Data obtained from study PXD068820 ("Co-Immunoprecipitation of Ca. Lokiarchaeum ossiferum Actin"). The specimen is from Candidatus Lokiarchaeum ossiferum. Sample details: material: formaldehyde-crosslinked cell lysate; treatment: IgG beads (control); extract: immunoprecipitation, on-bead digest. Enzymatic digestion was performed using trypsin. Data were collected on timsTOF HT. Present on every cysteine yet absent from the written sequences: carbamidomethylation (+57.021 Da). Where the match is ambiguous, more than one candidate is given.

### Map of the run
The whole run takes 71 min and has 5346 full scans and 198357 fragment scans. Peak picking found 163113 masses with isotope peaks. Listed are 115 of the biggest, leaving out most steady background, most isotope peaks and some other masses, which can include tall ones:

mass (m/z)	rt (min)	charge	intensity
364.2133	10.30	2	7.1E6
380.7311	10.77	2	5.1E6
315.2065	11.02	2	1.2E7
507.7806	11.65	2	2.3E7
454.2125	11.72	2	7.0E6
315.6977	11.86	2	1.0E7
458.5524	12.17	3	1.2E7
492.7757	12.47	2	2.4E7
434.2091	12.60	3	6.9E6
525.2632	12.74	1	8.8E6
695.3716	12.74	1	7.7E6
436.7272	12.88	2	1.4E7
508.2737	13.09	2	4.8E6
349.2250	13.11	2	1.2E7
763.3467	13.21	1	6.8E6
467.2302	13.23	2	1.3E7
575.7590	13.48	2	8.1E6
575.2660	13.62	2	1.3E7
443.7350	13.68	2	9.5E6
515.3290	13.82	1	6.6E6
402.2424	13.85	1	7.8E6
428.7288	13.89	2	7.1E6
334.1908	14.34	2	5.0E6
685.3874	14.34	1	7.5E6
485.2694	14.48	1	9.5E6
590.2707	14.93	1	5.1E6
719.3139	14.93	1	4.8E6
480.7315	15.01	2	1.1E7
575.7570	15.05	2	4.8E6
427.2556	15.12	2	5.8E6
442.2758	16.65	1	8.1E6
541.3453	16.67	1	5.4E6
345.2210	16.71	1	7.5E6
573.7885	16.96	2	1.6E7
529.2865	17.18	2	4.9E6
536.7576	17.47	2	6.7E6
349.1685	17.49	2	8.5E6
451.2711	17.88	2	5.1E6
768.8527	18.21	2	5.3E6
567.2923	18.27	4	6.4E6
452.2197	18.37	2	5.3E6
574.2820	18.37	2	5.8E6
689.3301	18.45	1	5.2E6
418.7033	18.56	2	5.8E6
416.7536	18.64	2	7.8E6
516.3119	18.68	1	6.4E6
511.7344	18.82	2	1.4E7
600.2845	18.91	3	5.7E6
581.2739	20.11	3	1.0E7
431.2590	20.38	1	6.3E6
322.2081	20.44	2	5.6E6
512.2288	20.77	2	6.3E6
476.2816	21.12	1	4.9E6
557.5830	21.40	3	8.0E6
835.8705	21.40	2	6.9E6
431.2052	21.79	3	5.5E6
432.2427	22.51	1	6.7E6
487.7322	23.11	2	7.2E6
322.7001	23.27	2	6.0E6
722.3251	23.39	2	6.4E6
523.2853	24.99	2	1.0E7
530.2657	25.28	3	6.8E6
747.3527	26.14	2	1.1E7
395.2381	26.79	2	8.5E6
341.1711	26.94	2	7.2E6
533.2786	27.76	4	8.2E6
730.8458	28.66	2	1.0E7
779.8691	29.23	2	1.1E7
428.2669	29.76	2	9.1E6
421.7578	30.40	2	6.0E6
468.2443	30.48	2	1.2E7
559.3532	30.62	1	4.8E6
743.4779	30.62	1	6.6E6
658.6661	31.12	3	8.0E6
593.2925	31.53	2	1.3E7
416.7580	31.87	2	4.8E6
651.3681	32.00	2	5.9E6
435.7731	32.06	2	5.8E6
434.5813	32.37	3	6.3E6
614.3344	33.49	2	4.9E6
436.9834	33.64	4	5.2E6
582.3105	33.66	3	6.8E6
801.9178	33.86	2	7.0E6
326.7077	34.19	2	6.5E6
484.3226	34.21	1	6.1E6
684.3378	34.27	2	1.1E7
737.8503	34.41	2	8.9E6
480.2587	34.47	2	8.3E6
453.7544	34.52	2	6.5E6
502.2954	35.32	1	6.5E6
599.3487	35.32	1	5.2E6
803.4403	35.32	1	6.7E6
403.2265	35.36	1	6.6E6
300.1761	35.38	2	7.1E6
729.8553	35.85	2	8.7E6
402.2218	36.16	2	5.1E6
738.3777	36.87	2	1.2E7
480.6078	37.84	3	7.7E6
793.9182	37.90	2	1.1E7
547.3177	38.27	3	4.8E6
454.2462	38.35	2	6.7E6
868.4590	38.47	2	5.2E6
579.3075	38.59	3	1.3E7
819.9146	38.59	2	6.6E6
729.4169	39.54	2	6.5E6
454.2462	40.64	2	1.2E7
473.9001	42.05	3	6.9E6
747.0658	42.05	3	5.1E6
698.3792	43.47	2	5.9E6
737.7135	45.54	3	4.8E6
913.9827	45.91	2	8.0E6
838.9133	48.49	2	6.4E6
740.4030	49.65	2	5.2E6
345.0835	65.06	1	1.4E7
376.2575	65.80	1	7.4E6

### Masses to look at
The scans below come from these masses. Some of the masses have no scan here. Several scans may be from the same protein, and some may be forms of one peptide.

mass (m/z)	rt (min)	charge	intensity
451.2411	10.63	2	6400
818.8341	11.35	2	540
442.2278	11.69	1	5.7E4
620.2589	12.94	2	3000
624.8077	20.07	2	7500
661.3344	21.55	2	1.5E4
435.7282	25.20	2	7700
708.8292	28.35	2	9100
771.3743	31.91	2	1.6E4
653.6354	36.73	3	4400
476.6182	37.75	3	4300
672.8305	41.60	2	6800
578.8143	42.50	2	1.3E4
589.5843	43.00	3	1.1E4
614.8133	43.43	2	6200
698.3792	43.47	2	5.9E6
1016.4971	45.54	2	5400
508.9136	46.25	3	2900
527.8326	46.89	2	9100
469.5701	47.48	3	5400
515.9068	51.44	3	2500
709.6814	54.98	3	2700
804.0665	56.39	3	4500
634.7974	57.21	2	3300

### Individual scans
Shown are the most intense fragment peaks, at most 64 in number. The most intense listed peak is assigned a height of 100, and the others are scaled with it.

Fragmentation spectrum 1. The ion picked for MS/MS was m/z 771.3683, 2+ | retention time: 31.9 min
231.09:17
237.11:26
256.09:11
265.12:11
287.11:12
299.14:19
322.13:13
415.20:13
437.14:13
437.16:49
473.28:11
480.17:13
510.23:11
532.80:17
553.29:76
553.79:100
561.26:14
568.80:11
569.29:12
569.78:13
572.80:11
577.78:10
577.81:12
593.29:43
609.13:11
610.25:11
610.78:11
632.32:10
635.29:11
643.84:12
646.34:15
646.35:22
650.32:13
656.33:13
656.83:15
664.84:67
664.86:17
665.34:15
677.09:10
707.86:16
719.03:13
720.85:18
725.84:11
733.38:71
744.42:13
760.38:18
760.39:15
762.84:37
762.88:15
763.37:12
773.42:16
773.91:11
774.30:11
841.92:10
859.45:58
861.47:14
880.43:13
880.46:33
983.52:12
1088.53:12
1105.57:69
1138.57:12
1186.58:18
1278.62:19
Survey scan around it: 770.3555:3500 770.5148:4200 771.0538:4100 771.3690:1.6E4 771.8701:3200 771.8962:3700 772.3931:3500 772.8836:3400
Likeliest peptide: TYGDPQFSTINNGK (99%)
Peak identities:
m/z 646.35: y6
m/z 733.38: y7
m/z 880.46: y8
m/z 1105.57: y10
m/z 553.29: y10++
m/z 720.85: y13++
m/z 265.12: b2
m/z 322.13: b3
m/z 437.16: b4
m/z 415.20: y4-NH3
m/z 1088.53: y10-NH3
m/z 762.84: precursor-NH3++
m/z 553.79: y10++ M+1

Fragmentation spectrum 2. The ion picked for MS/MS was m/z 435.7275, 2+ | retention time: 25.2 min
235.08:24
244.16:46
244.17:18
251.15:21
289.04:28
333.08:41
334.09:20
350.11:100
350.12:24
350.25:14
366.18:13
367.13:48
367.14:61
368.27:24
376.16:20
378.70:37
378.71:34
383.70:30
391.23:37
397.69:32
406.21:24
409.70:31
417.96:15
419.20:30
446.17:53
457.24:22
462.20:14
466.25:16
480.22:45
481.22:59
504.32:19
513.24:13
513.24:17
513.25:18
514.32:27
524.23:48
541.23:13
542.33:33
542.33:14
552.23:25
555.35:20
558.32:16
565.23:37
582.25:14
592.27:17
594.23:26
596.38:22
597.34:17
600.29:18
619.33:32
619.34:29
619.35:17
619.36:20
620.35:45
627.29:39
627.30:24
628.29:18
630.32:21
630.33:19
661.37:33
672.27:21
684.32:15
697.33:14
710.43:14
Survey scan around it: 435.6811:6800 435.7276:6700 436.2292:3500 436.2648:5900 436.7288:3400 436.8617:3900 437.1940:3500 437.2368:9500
Likeliest peptide: NHDLFPK (98%)
Peak identities:
m/z 244.16: y2
m/z 391.23: y3
m/z 504.32: y4
m/z 619.34: y5
m/z 378.70: y6++
m/z 367.14: b3
m/z 480.22: b4
m/z 627.29: b5
m/z 235.08: b2-NH3
m/z 350.11: b3-NH3
m/z 366.18: int. HDL
m/z 513.24: int. HDLF

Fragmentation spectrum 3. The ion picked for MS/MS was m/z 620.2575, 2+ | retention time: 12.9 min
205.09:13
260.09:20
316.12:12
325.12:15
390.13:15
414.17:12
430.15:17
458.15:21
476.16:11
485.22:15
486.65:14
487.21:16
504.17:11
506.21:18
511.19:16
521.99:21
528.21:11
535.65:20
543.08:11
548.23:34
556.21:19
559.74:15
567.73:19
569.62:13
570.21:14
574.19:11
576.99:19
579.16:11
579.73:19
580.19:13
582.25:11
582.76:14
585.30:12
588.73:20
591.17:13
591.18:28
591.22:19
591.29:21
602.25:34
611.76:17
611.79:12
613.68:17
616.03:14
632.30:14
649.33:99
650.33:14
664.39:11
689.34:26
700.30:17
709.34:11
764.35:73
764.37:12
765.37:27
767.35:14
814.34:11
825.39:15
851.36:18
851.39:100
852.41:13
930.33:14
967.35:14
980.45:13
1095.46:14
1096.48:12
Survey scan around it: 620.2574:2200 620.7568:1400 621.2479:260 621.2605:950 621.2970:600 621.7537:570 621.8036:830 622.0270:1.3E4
Likeliest peptide: SGDESDPNYQK (99%)
Peak identities:
m/z 649.33: y5
m/z 764.35: y6
m/z 851.39: y7
m/z 980.45: y8
m/z 1095.46: y9
m/z 548.23: y9++
m/z 260.09: b3
m/z 476.16: b5
m/z 591.18: b6
m/z 632.30: y5-NH3
m/z 567.73: y10-H2O++
m/z 458.15: b5-H2O

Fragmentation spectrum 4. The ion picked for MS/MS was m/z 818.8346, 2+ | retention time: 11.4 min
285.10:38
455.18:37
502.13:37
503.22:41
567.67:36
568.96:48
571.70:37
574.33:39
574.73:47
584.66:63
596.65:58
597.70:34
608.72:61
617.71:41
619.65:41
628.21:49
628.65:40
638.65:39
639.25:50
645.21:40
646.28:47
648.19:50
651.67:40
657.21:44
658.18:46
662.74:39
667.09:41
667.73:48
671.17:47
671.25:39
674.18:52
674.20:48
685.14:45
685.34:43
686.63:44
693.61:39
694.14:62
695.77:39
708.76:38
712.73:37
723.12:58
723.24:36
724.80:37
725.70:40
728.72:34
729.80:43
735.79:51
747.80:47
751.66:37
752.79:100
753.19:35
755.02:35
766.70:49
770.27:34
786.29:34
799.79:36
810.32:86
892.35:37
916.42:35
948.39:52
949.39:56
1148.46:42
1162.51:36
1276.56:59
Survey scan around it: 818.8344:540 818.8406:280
Likeliest peptide: SGESNDVNSEENNKN (60%); none of these (40%)
Peak identities:
m/z 948.39: y8
m/z 1162.51: y10
m/z 1276.56: y11
m/z 786.29: b8-NH3
m/z 810.32: precursor-NH3++
m/z 949.39: y8 M+1

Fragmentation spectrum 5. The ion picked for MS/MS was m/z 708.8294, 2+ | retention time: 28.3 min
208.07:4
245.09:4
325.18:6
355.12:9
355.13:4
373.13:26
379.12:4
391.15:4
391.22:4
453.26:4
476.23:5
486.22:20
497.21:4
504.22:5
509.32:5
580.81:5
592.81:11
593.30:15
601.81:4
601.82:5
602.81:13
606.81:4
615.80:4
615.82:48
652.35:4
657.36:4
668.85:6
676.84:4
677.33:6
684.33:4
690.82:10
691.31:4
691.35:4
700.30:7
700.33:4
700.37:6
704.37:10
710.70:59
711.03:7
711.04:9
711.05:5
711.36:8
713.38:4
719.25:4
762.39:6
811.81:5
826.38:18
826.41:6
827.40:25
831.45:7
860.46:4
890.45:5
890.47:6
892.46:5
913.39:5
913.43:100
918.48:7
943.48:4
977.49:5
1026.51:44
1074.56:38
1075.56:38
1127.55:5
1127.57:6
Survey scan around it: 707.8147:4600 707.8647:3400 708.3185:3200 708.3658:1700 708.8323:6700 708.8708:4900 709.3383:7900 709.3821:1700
Likeliest peptide: DSSTISSTNEFTK (90%)
Peak identities:
m/z 826.38: y7
m/z 913.43: y8
m/z 1026.51: y9
m/z 1127.55: y10
m/z 391.15: b4
m/z 504.22: b5
m/z 373.13: b4-H2O
m/z 486.22: b5-H2O
m/z 476.23: a5
m/z 700.30: precursor-NH3++

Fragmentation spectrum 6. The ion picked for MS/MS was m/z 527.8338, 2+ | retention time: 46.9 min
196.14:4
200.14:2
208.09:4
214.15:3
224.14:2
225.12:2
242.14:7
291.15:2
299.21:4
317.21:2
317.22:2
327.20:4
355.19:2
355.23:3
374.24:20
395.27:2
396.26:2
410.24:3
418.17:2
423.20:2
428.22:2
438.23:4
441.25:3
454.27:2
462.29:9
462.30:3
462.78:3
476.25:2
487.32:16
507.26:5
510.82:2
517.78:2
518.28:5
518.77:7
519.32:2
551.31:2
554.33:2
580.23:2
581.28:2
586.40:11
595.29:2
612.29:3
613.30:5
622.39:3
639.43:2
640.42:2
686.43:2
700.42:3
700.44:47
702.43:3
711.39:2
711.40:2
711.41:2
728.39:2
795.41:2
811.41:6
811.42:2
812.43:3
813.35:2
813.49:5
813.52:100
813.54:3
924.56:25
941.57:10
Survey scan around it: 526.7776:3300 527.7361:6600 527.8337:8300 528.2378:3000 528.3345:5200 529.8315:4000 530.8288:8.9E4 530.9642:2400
Likeliest peptide: LQINVIGGLK (99%)
Peak identities:
m/z 317.22: y3
m/z 374.24: y4
m/z 487.32: y5
m/z 586.40: y6
m/z 700.44: y7
m/z 813.52: y8
m/z 941.57: y9
m/z 299.21: y3-H2O
m/z 924.56: y9-NH3
m/z 462.78: y9-NH3++
m/z 224.14: b2-H2O
m/z 225.12: b2-NH3
m/z 214.15: a2
m/z 519.32: precursor-NH3++
m/z 327.20: int. INV

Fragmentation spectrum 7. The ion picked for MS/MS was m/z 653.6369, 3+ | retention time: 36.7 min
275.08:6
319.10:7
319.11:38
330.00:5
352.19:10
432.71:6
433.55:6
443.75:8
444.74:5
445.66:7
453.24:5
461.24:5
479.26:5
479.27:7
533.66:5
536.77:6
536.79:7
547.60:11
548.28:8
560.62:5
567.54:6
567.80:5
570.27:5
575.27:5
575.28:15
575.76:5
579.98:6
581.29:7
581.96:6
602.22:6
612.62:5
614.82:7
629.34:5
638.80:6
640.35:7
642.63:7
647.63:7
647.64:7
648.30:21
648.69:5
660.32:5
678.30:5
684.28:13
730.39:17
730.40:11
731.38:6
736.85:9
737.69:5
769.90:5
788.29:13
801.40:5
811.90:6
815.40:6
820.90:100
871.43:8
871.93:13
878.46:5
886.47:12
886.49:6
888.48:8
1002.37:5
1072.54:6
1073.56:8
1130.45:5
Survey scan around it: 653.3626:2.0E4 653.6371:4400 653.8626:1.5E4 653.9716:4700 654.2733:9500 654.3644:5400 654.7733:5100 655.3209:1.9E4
Likeliest peptide: CGTPADEGVDAGVTHLTMK (99%)
Peak identities:
m/z 629.34: y5
m/z 730.39: y6
m/z 886.49: y8
m/z 443.75: y8++
m/z 479.26: y9++
m/z 1072.54: y10
m/z 536.77: y10++
m/z 614.82: y12++
m/z 736.85: y14++
m/z 820.90: y16++
m/z 547.60: y16+++
m/z 871.43: y17++
m/z 581.29: y17+++
m/z 319.11: b3
m/z 602.22: b6
m/z 788.29: b8
m/z 1002.37: b10
m/z 1130.45: b12
m/z 811.90: y16-H2O++
m/z 647.63: precursor-H2O+++
m/z 871.93: y17++ M+1

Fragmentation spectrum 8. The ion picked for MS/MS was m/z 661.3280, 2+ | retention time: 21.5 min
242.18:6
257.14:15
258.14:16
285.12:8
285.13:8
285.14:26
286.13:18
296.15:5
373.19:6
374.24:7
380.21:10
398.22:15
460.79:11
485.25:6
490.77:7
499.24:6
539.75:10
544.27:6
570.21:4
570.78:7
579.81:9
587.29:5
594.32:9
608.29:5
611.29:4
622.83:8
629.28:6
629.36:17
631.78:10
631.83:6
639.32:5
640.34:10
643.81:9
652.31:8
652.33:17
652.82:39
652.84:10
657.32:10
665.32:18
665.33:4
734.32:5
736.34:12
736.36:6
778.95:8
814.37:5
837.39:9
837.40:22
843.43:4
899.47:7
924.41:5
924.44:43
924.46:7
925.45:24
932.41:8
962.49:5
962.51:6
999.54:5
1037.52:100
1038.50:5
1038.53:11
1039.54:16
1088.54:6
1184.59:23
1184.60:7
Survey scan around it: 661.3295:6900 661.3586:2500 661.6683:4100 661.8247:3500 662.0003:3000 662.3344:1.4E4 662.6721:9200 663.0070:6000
Likeliest peptide: HFLSTATTSNSR (99%)
Peak identities:
m/z 665.32: y6
m/z 736.36: y7
m/z 837.40: y8
m/z 924.44: y9
m/z 1037.52: y10
m/z 1184.59: y11
m/z 285.14: b2
m/z 398.22: b3
m/z 485.25: b4
m/z 657.32: b6
m/z 380.21: b3-H2O
m/z 639.32: b6-H2O
m/z 257.14: a2
m/z 652.33: precursor-H2O++
m/z 652.82: precursor-NH3++

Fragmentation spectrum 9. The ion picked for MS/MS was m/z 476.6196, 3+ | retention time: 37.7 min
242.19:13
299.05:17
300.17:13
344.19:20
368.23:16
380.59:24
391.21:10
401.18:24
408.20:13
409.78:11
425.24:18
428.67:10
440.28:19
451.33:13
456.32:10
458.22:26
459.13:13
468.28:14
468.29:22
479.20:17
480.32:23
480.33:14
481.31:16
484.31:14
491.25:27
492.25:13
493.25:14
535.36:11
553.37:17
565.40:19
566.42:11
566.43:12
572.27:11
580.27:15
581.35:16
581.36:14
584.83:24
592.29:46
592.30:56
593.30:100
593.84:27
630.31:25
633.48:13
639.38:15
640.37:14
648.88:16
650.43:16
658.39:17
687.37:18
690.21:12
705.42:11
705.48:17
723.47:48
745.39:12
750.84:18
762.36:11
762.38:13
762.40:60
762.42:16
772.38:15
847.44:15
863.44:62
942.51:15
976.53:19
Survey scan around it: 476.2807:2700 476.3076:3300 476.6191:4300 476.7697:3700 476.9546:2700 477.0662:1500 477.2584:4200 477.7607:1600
Likeliest peptide: IKPILTGLTTNEK (99%)
Peak identities:
m/z 491.25: y4
m/z 592.30: y5
m/z 762.40: y7
m/z 863.44: y8
m/z 976.53: y9
m/z 593.84: y11++
m/z 242.19: b2
m/z 565.40: b5
m/z 723.47: b7
m/z 687.37: y6-H2O
m/z 344.19: y6-H2O++
m/z 584.83: y11-H2O++
m/z 648.88: y12-H2O++
m/z 705.48: b7-H2O
m/z 409.78: b8-H2O++

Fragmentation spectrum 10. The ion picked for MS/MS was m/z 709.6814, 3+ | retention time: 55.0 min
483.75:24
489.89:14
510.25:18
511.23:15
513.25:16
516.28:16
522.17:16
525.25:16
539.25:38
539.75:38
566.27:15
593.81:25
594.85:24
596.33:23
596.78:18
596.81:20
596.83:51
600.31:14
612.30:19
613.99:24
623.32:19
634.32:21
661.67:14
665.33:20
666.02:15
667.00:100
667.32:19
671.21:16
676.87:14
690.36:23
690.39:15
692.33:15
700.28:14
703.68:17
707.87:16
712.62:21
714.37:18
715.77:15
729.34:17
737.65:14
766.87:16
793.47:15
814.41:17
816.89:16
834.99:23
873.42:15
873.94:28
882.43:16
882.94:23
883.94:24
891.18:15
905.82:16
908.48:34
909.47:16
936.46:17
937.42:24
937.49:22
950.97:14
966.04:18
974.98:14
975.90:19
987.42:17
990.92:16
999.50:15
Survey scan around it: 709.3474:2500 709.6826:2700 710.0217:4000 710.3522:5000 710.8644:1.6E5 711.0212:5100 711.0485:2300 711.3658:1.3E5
Likeliest peptide: GAPHPEFFGHLSEIVEFGR via the M+1 peak (55%); none of these (45%)
Peak identities:
m/z 936.46: y8
m/z 593.81: y10++
m/z 882.43: y15++
m/z 950.97: y16++
m/z 999.50: y17++
m/z 539.25: b10++
m/z 516.28: y9-H2O++
m/z 873.42: y15-H2O++
m/z 873.94: y15-NH3++
m/z 703.68: precursor-NH3+++
m/z 539.75: b10++ M+1

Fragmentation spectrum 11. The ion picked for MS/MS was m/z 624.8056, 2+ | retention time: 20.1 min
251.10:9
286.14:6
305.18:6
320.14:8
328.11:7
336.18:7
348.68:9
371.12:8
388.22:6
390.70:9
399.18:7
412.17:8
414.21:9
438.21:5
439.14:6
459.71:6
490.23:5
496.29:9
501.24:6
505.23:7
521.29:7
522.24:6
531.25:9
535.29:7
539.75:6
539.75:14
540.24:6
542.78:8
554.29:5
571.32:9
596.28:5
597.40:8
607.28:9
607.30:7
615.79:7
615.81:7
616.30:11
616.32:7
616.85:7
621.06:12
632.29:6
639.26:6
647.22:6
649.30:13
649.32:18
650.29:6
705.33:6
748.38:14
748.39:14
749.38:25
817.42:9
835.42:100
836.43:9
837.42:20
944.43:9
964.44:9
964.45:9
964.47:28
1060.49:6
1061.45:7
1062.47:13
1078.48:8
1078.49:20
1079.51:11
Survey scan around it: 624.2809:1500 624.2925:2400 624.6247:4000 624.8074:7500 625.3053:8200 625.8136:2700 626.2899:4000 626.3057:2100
Likeliest peptide: GINESVDQTSAK (99%)
Peak identities:
m/z 305.18: y3
m/z 649.32: y6
m/z 748.38: y7
m/z 835.42: y8
m/z 964.45: y9
m/z 1078.49: y10
m/z 539.75: y10++
m/z 414.21: b4
m/z 501.24: b5
m/z 944.43: b9
m/z 388.22: y4-H2O
m/z 632.29: y6-NH3
m/z 817.42: y8-H2O
m/z 1060.49: y10-H2O
m/z 531.25: y10-NH3++
m/z 615.81: precursor-H2O++
m/z 616.30: precursor-NH3++

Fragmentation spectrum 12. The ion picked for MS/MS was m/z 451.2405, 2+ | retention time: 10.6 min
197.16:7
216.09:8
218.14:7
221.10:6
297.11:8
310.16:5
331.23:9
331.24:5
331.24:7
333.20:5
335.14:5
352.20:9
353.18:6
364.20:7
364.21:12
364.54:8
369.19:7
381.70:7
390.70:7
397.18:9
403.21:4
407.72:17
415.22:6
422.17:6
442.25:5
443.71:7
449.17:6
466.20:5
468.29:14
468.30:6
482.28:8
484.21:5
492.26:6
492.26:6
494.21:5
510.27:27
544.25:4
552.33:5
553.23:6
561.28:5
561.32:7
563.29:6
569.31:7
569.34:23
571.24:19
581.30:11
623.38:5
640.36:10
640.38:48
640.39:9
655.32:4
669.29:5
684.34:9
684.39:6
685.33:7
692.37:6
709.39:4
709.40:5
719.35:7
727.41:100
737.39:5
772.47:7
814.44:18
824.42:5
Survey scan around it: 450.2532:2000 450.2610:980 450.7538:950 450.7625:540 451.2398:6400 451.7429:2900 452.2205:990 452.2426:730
Likeliest peptide: SSSATHIAK (99%)
Peak identities:
m/z 331.24: y3
m/z 468.29: y4
m/z 569.34: y5
m/z 640.38: y6
m/z 727.41: y7
m/z 364.21: y7++
m/z 814.44: y8
m/z 407.72: y8++
m/z 571.24: b6
m/z 684.34: b7
m/z 709.40: y7-H2O
m/z 553.23: b6-H2O
m/z 369.19: b8-H2O++
m/z 352.20: int. THI
m/z 397.18: int. SATH

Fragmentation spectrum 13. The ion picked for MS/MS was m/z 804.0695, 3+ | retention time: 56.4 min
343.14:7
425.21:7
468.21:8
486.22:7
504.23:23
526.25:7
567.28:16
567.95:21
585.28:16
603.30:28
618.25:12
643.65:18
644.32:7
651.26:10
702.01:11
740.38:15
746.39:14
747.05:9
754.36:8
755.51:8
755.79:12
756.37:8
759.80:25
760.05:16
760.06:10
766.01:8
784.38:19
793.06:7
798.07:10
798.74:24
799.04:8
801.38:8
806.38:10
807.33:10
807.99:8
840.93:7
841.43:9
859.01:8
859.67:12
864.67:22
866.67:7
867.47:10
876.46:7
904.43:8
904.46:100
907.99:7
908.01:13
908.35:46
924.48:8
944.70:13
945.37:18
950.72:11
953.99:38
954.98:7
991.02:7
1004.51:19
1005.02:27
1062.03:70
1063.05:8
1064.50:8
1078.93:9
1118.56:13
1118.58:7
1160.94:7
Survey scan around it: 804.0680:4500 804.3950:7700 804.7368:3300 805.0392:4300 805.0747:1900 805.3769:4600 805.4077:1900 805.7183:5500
Likeliest peptide: SSIDTVGALGEHNVYLMYEIAK (90%)
Peak identities:
m/z 867.47: y7
m/z 904.46: y16++
m/z 953.99: y17++
m/z 1004.51: y18++
m/z 1062.03: y19++
m/z 1118.56: y20++
m/z 504.23: b5
m/z 603.30: b6
m/z 486.22: b5-H2O
m/z 585.28: b6-H2O
m/z 798.07: precursor-H2O+++
m/z 1005.02: y18++ M+1

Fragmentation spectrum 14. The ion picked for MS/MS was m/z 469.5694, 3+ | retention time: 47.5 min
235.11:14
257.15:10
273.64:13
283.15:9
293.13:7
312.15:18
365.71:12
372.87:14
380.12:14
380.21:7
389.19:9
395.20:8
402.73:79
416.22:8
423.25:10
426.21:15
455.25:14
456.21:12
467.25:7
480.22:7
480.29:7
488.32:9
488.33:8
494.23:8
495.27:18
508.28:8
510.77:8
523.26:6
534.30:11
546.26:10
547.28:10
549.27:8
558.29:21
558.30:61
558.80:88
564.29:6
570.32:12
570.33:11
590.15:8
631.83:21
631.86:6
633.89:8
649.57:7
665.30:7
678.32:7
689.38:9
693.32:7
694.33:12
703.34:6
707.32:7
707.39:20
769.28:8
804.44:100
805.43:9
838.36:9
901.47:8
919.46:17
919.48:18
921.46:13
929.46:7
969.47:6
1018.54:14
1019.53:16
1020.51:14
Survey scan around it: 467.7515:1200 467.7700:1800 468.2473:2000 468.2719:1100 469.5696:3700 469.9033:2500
Likeliest peptide: SGFPVDPHFLYK (90%)
Peak identities:
m/z 570.33: y4
m/z 707.39: y5
m/z 804.44: y6
m/z 402.73: y6++
m/z 919.46: y7
m/z 1018.54: y8
m/z 558.30: y9++
m/z 631.83: y10++
m/z 389.19: b4
m/z 549.27: b10++
m/z 901.47: y7-H2O
m/z 312.15: int. PVD
m/z 495.27: int. PHFL
m/z 1019.53: y8 M+1

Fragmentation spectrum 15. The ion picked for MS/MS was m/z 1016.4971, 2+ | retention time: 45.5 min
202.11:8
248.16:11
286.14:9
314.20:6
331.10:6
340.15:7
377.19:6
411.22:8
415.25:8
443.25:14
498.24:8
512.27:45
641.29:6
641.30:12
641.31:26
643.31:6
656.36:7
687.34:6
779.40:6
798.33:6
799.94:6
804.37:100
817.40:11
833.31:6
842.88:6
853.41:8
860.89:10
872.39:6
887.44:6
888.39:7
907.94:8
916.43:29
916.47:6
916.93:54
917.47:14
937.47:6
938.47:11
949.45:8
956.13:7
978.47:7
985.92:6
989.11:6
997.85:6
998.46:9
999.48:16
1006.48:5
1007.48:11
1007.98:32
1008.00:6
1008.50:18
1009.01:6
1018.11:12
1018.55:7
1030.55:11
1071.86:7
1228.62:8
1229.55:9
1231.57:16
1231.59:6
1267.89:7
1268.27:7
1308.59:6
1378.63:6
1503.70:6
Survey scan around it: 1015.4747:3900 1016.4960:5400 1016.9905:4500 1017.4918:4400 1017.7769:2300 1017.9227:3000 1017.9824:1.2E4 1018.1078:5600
Likeliest peptide: TVLESNDENLIYETYTK (99%)
Peak identities:
m/z 248.16: y2
m/z 411.22: y3
m/z 512.27: y4
m/z 641.31: y5
m/z 804.37: y6
m/z 917.47: y7
m/z 1030.55: y8
m/z 916.43: y15++
m/z 314.20: b3
m/z 443.25: b4
m/z 888.39: b8
m/z 1228.62: b11
m/z 1503.70: b13-NH3
m/z 1007.48: precursor-H2O++
m/z 1007.98: precursor-NH3++
m/z 916.93: y15++ M+1

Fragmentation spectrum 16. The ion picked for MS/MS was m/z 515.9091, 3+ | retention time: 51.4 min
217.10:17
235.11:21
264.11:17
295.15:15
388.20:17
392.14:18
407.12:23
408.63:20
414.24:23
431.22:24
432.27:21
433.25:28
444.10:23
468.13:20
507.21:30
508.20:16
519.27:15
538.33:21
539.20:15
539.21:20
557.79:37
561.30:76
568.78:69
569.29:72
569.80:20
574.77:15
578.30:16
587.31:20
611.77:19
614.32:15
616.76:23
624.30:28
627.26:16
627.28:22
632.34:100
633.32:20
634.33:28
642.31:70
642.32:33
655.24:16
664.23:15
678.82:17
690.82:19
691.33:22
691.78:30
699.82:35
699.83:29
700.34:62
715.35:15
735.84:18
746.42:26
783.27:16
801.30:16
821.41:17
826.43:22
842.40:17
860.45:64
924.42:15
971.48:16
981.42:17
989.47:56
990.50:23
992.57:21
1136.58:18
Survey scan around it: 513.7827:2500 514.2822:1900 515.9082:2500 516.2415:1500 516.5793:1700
Likeliest peptide: FDFFEDLAEERK (99%)
Peak identities:
m/z 561.30: y4
m/z 632.34: y5
m/z 860.45: y7
m/z 568.78: y9++
m/z 642.31: y10++
m/z 699.83: y11++
m/z 801.30: b6
m/z 414.24: y3-H2O
m/z 614.32: y5-H2O
m/z 971.48: y8-H2O
m/z 633.32: y10-H2O++
m/z 690.82: y11-H2O++
m/z 691.33: y11-NH3++
m/z 235.11: a2
m/z 539.21: int. DFFE
m/z 569.29: y9++ M+1

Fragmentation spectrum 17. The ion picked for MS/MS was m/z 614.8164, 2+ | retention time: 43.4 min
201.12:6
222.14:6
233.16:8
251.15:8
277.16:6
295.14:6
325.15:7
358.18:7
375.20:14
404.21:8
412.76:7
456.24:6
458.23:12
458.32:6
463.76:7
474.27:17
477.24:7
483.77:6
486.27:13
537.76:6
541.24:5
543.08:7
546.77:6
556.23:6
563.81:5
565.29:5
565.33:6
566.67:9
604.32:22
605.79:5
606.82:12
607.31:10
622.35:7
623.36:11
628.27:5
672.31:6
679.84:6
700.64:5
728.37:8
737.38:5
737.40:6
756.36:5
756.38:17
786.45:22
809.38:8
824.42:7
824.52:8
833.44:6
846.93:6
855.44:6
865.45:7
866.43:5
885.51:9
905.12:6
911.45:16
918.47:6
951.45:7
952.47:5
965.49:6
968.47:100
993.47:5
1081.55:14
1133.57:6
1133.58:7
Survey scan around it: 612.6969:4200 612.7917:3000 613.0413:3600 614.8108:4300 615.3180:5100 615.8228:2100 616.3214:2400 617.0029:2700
Likeliest peptide: FLGSSDGGLTFK (99%)
Peak identities:
m/z 565.33: y5
m/z 622.35: y6
m/z 737.38: y7
m/z 824.42: y8
m/z 911.45: y9
m/z 456.24: y9++
m/z 968.47: y10
m/z 1081.55: y11
m/z 277.16: y2-NH3
m/z 951.45: y10-NH3
m/z 233.16: a2

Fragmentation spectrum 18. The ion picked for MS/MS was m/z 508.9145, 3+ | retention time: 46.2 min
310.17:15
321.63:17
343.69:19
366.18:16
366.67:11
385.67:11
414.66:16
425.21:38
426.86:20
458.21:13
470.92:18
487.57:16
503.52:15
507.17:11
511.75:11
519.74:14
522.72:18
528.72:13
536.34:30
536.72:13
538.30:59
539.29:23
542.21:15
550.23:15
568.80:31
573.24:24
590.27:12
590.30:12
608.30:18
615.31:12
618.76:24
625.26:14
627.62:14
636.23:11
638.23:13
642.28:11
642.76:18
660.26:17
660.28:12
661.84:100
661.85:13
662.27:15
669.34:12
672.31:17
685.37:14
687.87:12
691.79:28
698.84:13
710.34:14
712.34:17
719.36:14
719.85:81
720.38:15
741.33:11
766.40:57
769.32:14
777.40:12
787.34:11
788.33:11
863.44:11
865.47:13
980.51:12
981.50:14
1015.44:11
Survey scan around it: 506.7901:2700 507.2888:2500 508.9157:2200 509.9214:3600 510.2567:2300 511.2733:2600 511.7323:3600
Likeliest peptide: SDWRDVDDLIYK (99%)
Peak identities:
m/z 536.34: y4
m/z 766.40: y6
m/z 865.47: y7
m/z 980.51: y8
m/z 568.80: y9++
m/z 661.84: y10++
m/z 719.36: y11++
m/z 660.28: b5
m/z 710.34: y11-H2O++
m/z 741.33: b6-H2O
m/z 573.24: int. DWRD

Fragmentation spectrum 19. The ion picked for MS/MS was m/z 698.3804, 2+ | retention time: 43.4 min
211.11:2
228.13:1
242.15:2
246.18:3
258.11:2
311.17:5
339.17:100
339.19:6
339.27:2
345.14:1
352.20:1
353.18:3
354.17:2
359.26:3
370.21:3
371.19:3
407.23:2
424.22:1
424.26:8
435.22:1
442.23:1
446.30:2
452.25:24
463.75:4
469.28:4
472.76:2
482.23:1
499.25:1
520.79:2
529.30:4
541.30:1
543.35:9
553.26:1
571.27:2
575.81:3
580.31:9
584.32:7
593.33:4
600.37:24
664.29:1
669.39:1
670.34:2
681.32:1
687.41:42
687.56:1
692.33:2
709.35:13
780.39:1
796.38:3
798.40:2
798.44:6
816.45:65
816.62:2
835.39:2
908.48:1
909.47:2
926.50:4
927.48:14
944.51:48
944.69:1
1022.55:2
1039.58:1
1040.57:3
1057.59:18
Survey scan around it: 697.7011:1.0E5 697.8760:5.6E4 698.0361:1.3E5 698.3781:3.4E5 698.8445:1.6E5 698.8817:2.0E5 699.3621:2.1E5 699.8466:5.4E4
Likeliest peptide: none found

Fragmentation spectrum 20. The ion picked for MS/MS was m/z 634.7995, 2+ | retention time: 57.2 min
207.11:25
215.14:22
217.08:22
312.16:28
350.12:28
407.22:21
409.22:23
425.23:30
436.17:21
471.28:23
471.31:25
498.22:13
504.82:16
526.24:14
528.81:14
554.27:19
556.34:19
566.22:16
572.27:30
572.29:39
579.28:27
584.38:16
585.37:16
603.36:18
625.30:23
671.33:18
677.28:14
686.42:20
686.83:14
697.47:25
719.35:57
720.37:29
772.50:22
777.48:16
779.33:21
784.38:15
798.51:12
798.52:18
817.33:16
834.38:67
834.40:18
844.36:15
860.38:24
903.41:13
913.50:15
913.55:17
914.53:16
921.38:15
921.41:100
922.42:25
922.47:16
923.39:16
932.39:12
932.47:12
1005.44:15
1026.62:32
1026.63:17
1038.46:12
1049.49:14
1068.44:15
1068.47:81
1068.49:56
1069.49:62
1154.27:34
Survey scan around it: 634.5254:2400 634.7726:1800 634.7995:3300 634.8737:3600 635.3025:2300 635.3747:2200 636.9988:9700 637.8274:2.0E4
Likeliest peptide: SIFSDFYFSR (99%)
Peak identities:
m/z 409.22: y3
m/z 572.29: y4
m/z 719.35: y5
m/z 834.38: y6
m/z 921.41: y7
m/z 1068.49: y8
m/z 860.38: b7
m/z 554.27: y4-H2O
m/z 903.41: y7-H2O
m/z 526.24: y8-NH3++
m/z 1069.49: y8 M+1

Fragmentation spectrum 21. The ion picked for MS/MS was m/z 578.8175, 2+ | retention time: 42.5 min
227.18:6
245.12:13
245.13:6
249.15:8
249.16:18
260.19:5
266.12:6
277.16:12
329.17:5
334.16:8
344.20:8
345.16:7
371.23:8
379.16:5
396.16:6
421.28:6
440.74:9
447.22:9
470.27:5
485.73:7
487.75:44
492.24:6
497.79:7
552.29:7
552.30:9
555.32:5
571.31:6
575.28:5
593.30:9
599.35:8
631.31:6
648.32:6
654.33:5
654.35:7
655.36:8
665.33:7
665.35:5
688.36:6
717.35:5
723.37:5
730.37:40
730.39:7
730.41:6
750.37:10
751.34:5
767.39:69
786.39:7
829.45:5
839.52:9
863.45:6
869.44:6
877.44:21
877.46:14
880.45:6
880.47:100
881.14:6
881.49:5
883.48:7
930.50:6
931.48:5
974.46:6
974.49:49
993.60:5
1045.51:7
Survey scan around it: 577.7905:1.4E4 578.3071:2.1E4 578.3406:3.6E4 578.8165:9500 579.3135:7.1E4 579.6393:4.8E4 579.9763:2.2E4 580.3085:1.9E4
Likeliest peptide: YLINTYELK (98%)
Peak identities:
m/z 260.19: y2
m/z 552.30: y4
m/z 767.39: y6
m/z 880.47: y7
m/z 440.74: y7++
m/z 277.16: b2
m/z 371.23: y3-H2O
m/z 863.45: y7-NH3
m/z 750.37: b6-H2O
m/z 249.16: a2
m/z 379.16: int. NTY

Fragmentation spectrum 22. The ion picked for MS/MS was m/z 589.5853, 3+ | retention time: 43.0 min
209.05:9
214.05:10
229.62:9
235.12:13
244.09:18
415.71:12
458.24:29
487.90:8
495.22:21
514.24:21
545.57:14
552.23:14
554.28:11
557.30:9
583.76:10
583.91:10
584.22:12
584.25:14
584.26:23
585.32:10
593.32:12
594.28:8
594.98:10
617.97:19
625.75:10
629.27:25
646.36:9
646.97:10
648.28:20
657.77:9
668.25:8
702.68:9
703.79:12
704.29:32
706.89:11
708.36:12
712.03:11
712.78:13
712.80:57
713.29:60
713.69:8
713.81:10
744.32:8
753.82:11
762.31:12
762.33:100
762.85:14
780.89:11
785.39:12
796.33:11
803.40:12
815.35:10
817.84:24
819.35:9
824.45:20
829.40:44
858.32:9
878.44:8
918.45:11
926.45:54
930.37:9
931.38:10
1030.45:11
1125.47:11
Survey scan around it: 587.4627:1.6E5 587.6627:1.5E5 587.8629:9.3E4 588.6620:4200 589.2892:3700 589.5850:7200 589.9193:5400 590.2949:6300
Likeliest peptide: DQVEEHVDWDNFPH (99%)
Peak identities:
m/z 514.24: y4
m/z 629.27: y5
m/z 815.35: y6
m/z 930.37: y7
m/z 583.76: y9++
m/z 648.28: y10++
m/z 712.80: y11++
m/z 762.33: y12++
m/z 235.12: y2-H2O
m/z 703.79: y11-H2O++
m/z 704.29: y11-NH3++
m/z 753.82: y12-NH3++
m/z 817.84: y13-NH3++
m/z 584.22: b5-NH3
m/z 819.35: b7-H2O
m/z 583.91: precursor-NH3+++
m/z 713.29: y11++ M+1
m/z 931.38: y7 M+1

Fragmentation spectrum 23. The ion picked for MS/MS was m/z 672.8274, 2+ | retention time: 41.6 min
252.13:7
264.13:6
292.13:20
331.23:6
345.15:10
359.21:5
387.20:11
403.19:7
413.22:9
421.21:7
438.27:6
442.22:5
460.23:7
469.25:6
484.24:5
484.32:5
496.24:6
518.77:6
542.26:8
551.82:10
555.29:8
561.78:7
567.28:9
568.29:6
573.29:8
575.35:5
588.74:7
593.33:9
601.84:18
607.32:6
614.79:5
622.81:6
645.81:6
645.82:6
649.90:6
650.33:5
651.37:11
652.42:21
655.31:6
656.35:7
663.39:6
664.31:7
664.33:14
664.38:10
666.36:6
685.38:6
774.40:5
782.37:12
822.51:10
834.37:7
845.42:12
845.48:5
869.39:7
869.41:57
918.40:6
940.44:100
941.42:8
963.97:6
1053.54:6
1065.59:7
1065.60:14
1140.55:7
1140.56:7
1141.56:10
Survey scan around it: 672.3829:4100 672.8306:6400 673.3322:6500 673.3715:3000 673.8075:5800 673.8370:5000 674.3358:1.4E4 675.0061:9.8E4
Likeliest peptide: GFSLASTNFGSEK (99%)
Peak identities:
m/z 567.28: y5
m/z 782.37: y7
m/z 869.41: y8
m/z 940.44: y9
m/z 1053.54: y10
m/z 1140.55: y11
m/z 292.13: b3
m/z 664.33: b7
m/z 403.19: y4-NH3
m/z 561.78: y11-H2O++
m/z 387.20: b4-H2O
m/z 664.31: precursor-NH3++
m/z 1141.56: y11 M+1

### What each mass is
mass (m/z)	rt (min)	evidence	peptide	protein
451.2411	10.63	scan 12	SSSATHIAK	DNA-directed RNA polymerase subunit beta (A0ABY6HSL7)
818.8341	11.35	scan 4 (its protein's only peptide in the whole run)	SGESNDVNSEENNKN (uncertain)	Rad50/SbcC-type AAA domain-containing protein (A0ABY6HMY2), if the peptide is right (rests on one peptide)
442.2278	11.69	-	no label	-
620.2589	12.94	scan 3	SGDESDPNYQK	VWFA domain-containing protein (A0ABY6HUH9)
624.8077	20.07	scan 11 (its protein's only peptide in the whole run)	GINESVDQTSAK	dnaG (rests on one peptide)
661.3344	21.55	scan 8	HFLSTATTSNSR	Uncharacterized protein (A0ABY6HXW5)
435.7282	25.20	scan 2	NHDLFPK	PD(D/E)XK endonuclease domain-containing protein (A0ABY6HSL3)
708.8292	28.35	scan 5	DSSTISSTNEFTK	Uncharacterized protein (A0ABY6HXW5)
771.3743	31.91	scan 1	TYGDPQFSTINNGK	Uncharacterized protein (A0ABY6HXW5)
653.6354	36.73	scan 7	CGTPADEGVDAGVTHLTMK	rps3
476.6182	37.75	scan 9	IKPILTGLTTNEK	Uncharacterized protein (A0ABY6HXW5)
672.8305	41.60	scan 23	GFSLASTNFGSEK	Uncharacterized protein (A0ABY6HXW5)
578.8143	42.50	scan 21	YLINTYELK	Uncharacterized protein (A0ABY6HXW5)
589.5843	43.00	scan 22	DQVEEHVDWDNFPH	DRTGG domain-containing protein (A0ABY6HPJ4)
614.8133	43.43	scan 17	FLGSSDGGLTFK	Uncharacterized protein (A0ABY6HXW5)
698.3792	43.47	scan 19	no label	-
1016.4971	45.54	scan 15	TVLESNDENLIYETYTK	Uncharacterized protein (A0ABY6HXW5)
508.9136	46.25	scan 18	SDWRDVDDLIYK	Uncharacterized protein (A0ABY6HXW5)
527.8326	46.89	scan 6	LQINVIGGLK	DRTGG domain-containing protein (A0ABY6HPJ4)
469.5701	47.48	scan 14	SGFPVDPHFLYK	Uncharacterized protein (A0ABY6HXW5)
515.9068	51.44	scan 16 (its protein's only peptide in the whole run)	FDFFEDLAEERK	Uncharacterized protein (A0ABY6HV94) (rests on one peptide)
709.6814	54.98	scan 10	GAPHPEFFGHLSEIVEFGR via the M+1 peak (uncertain)	Uncharacterized protein (A0ABY6HXW5), if the peptide is right
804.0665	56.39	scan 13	SSIDTVGALGEHNVYLMYEIAK	VWFA domain-containing protein (A0ABY6HUH9)
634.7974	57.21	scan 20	SIFSDFYFSR	Uncharacterized protein (A0ABY6HXW5)

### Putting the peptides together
- Scans 1, 5, 8, 9, 14, 15, 17, 18, 20, 21 and 23: 11 peptides of Uncharacterized protein (NEF87_004486, A0ABY6HXW5). These scans cover residues 94-103, 185-196, 1137-1148, 1632-1644, 2149-2157, 2879-2890, 3058-3069, 3270-3282, 3311-3324, 5440-5452 and 6430-6446 of its 7593 residues. Scan 10 may belong here too.
- Scans 3 and 13: 2 peptides of VWFA domain-containing protein (NEF87_002797, A0ABY6HUH9). These scans cover residues 161-171 and 184-205 of its 384 residues.
- Scans 6 and 22: 2 peptides of DRTGG domain-containing protein (NEF87_001707, A0ABY6HPJ4). These scans cover residues 217-226 and 360-373 of its 373 residues.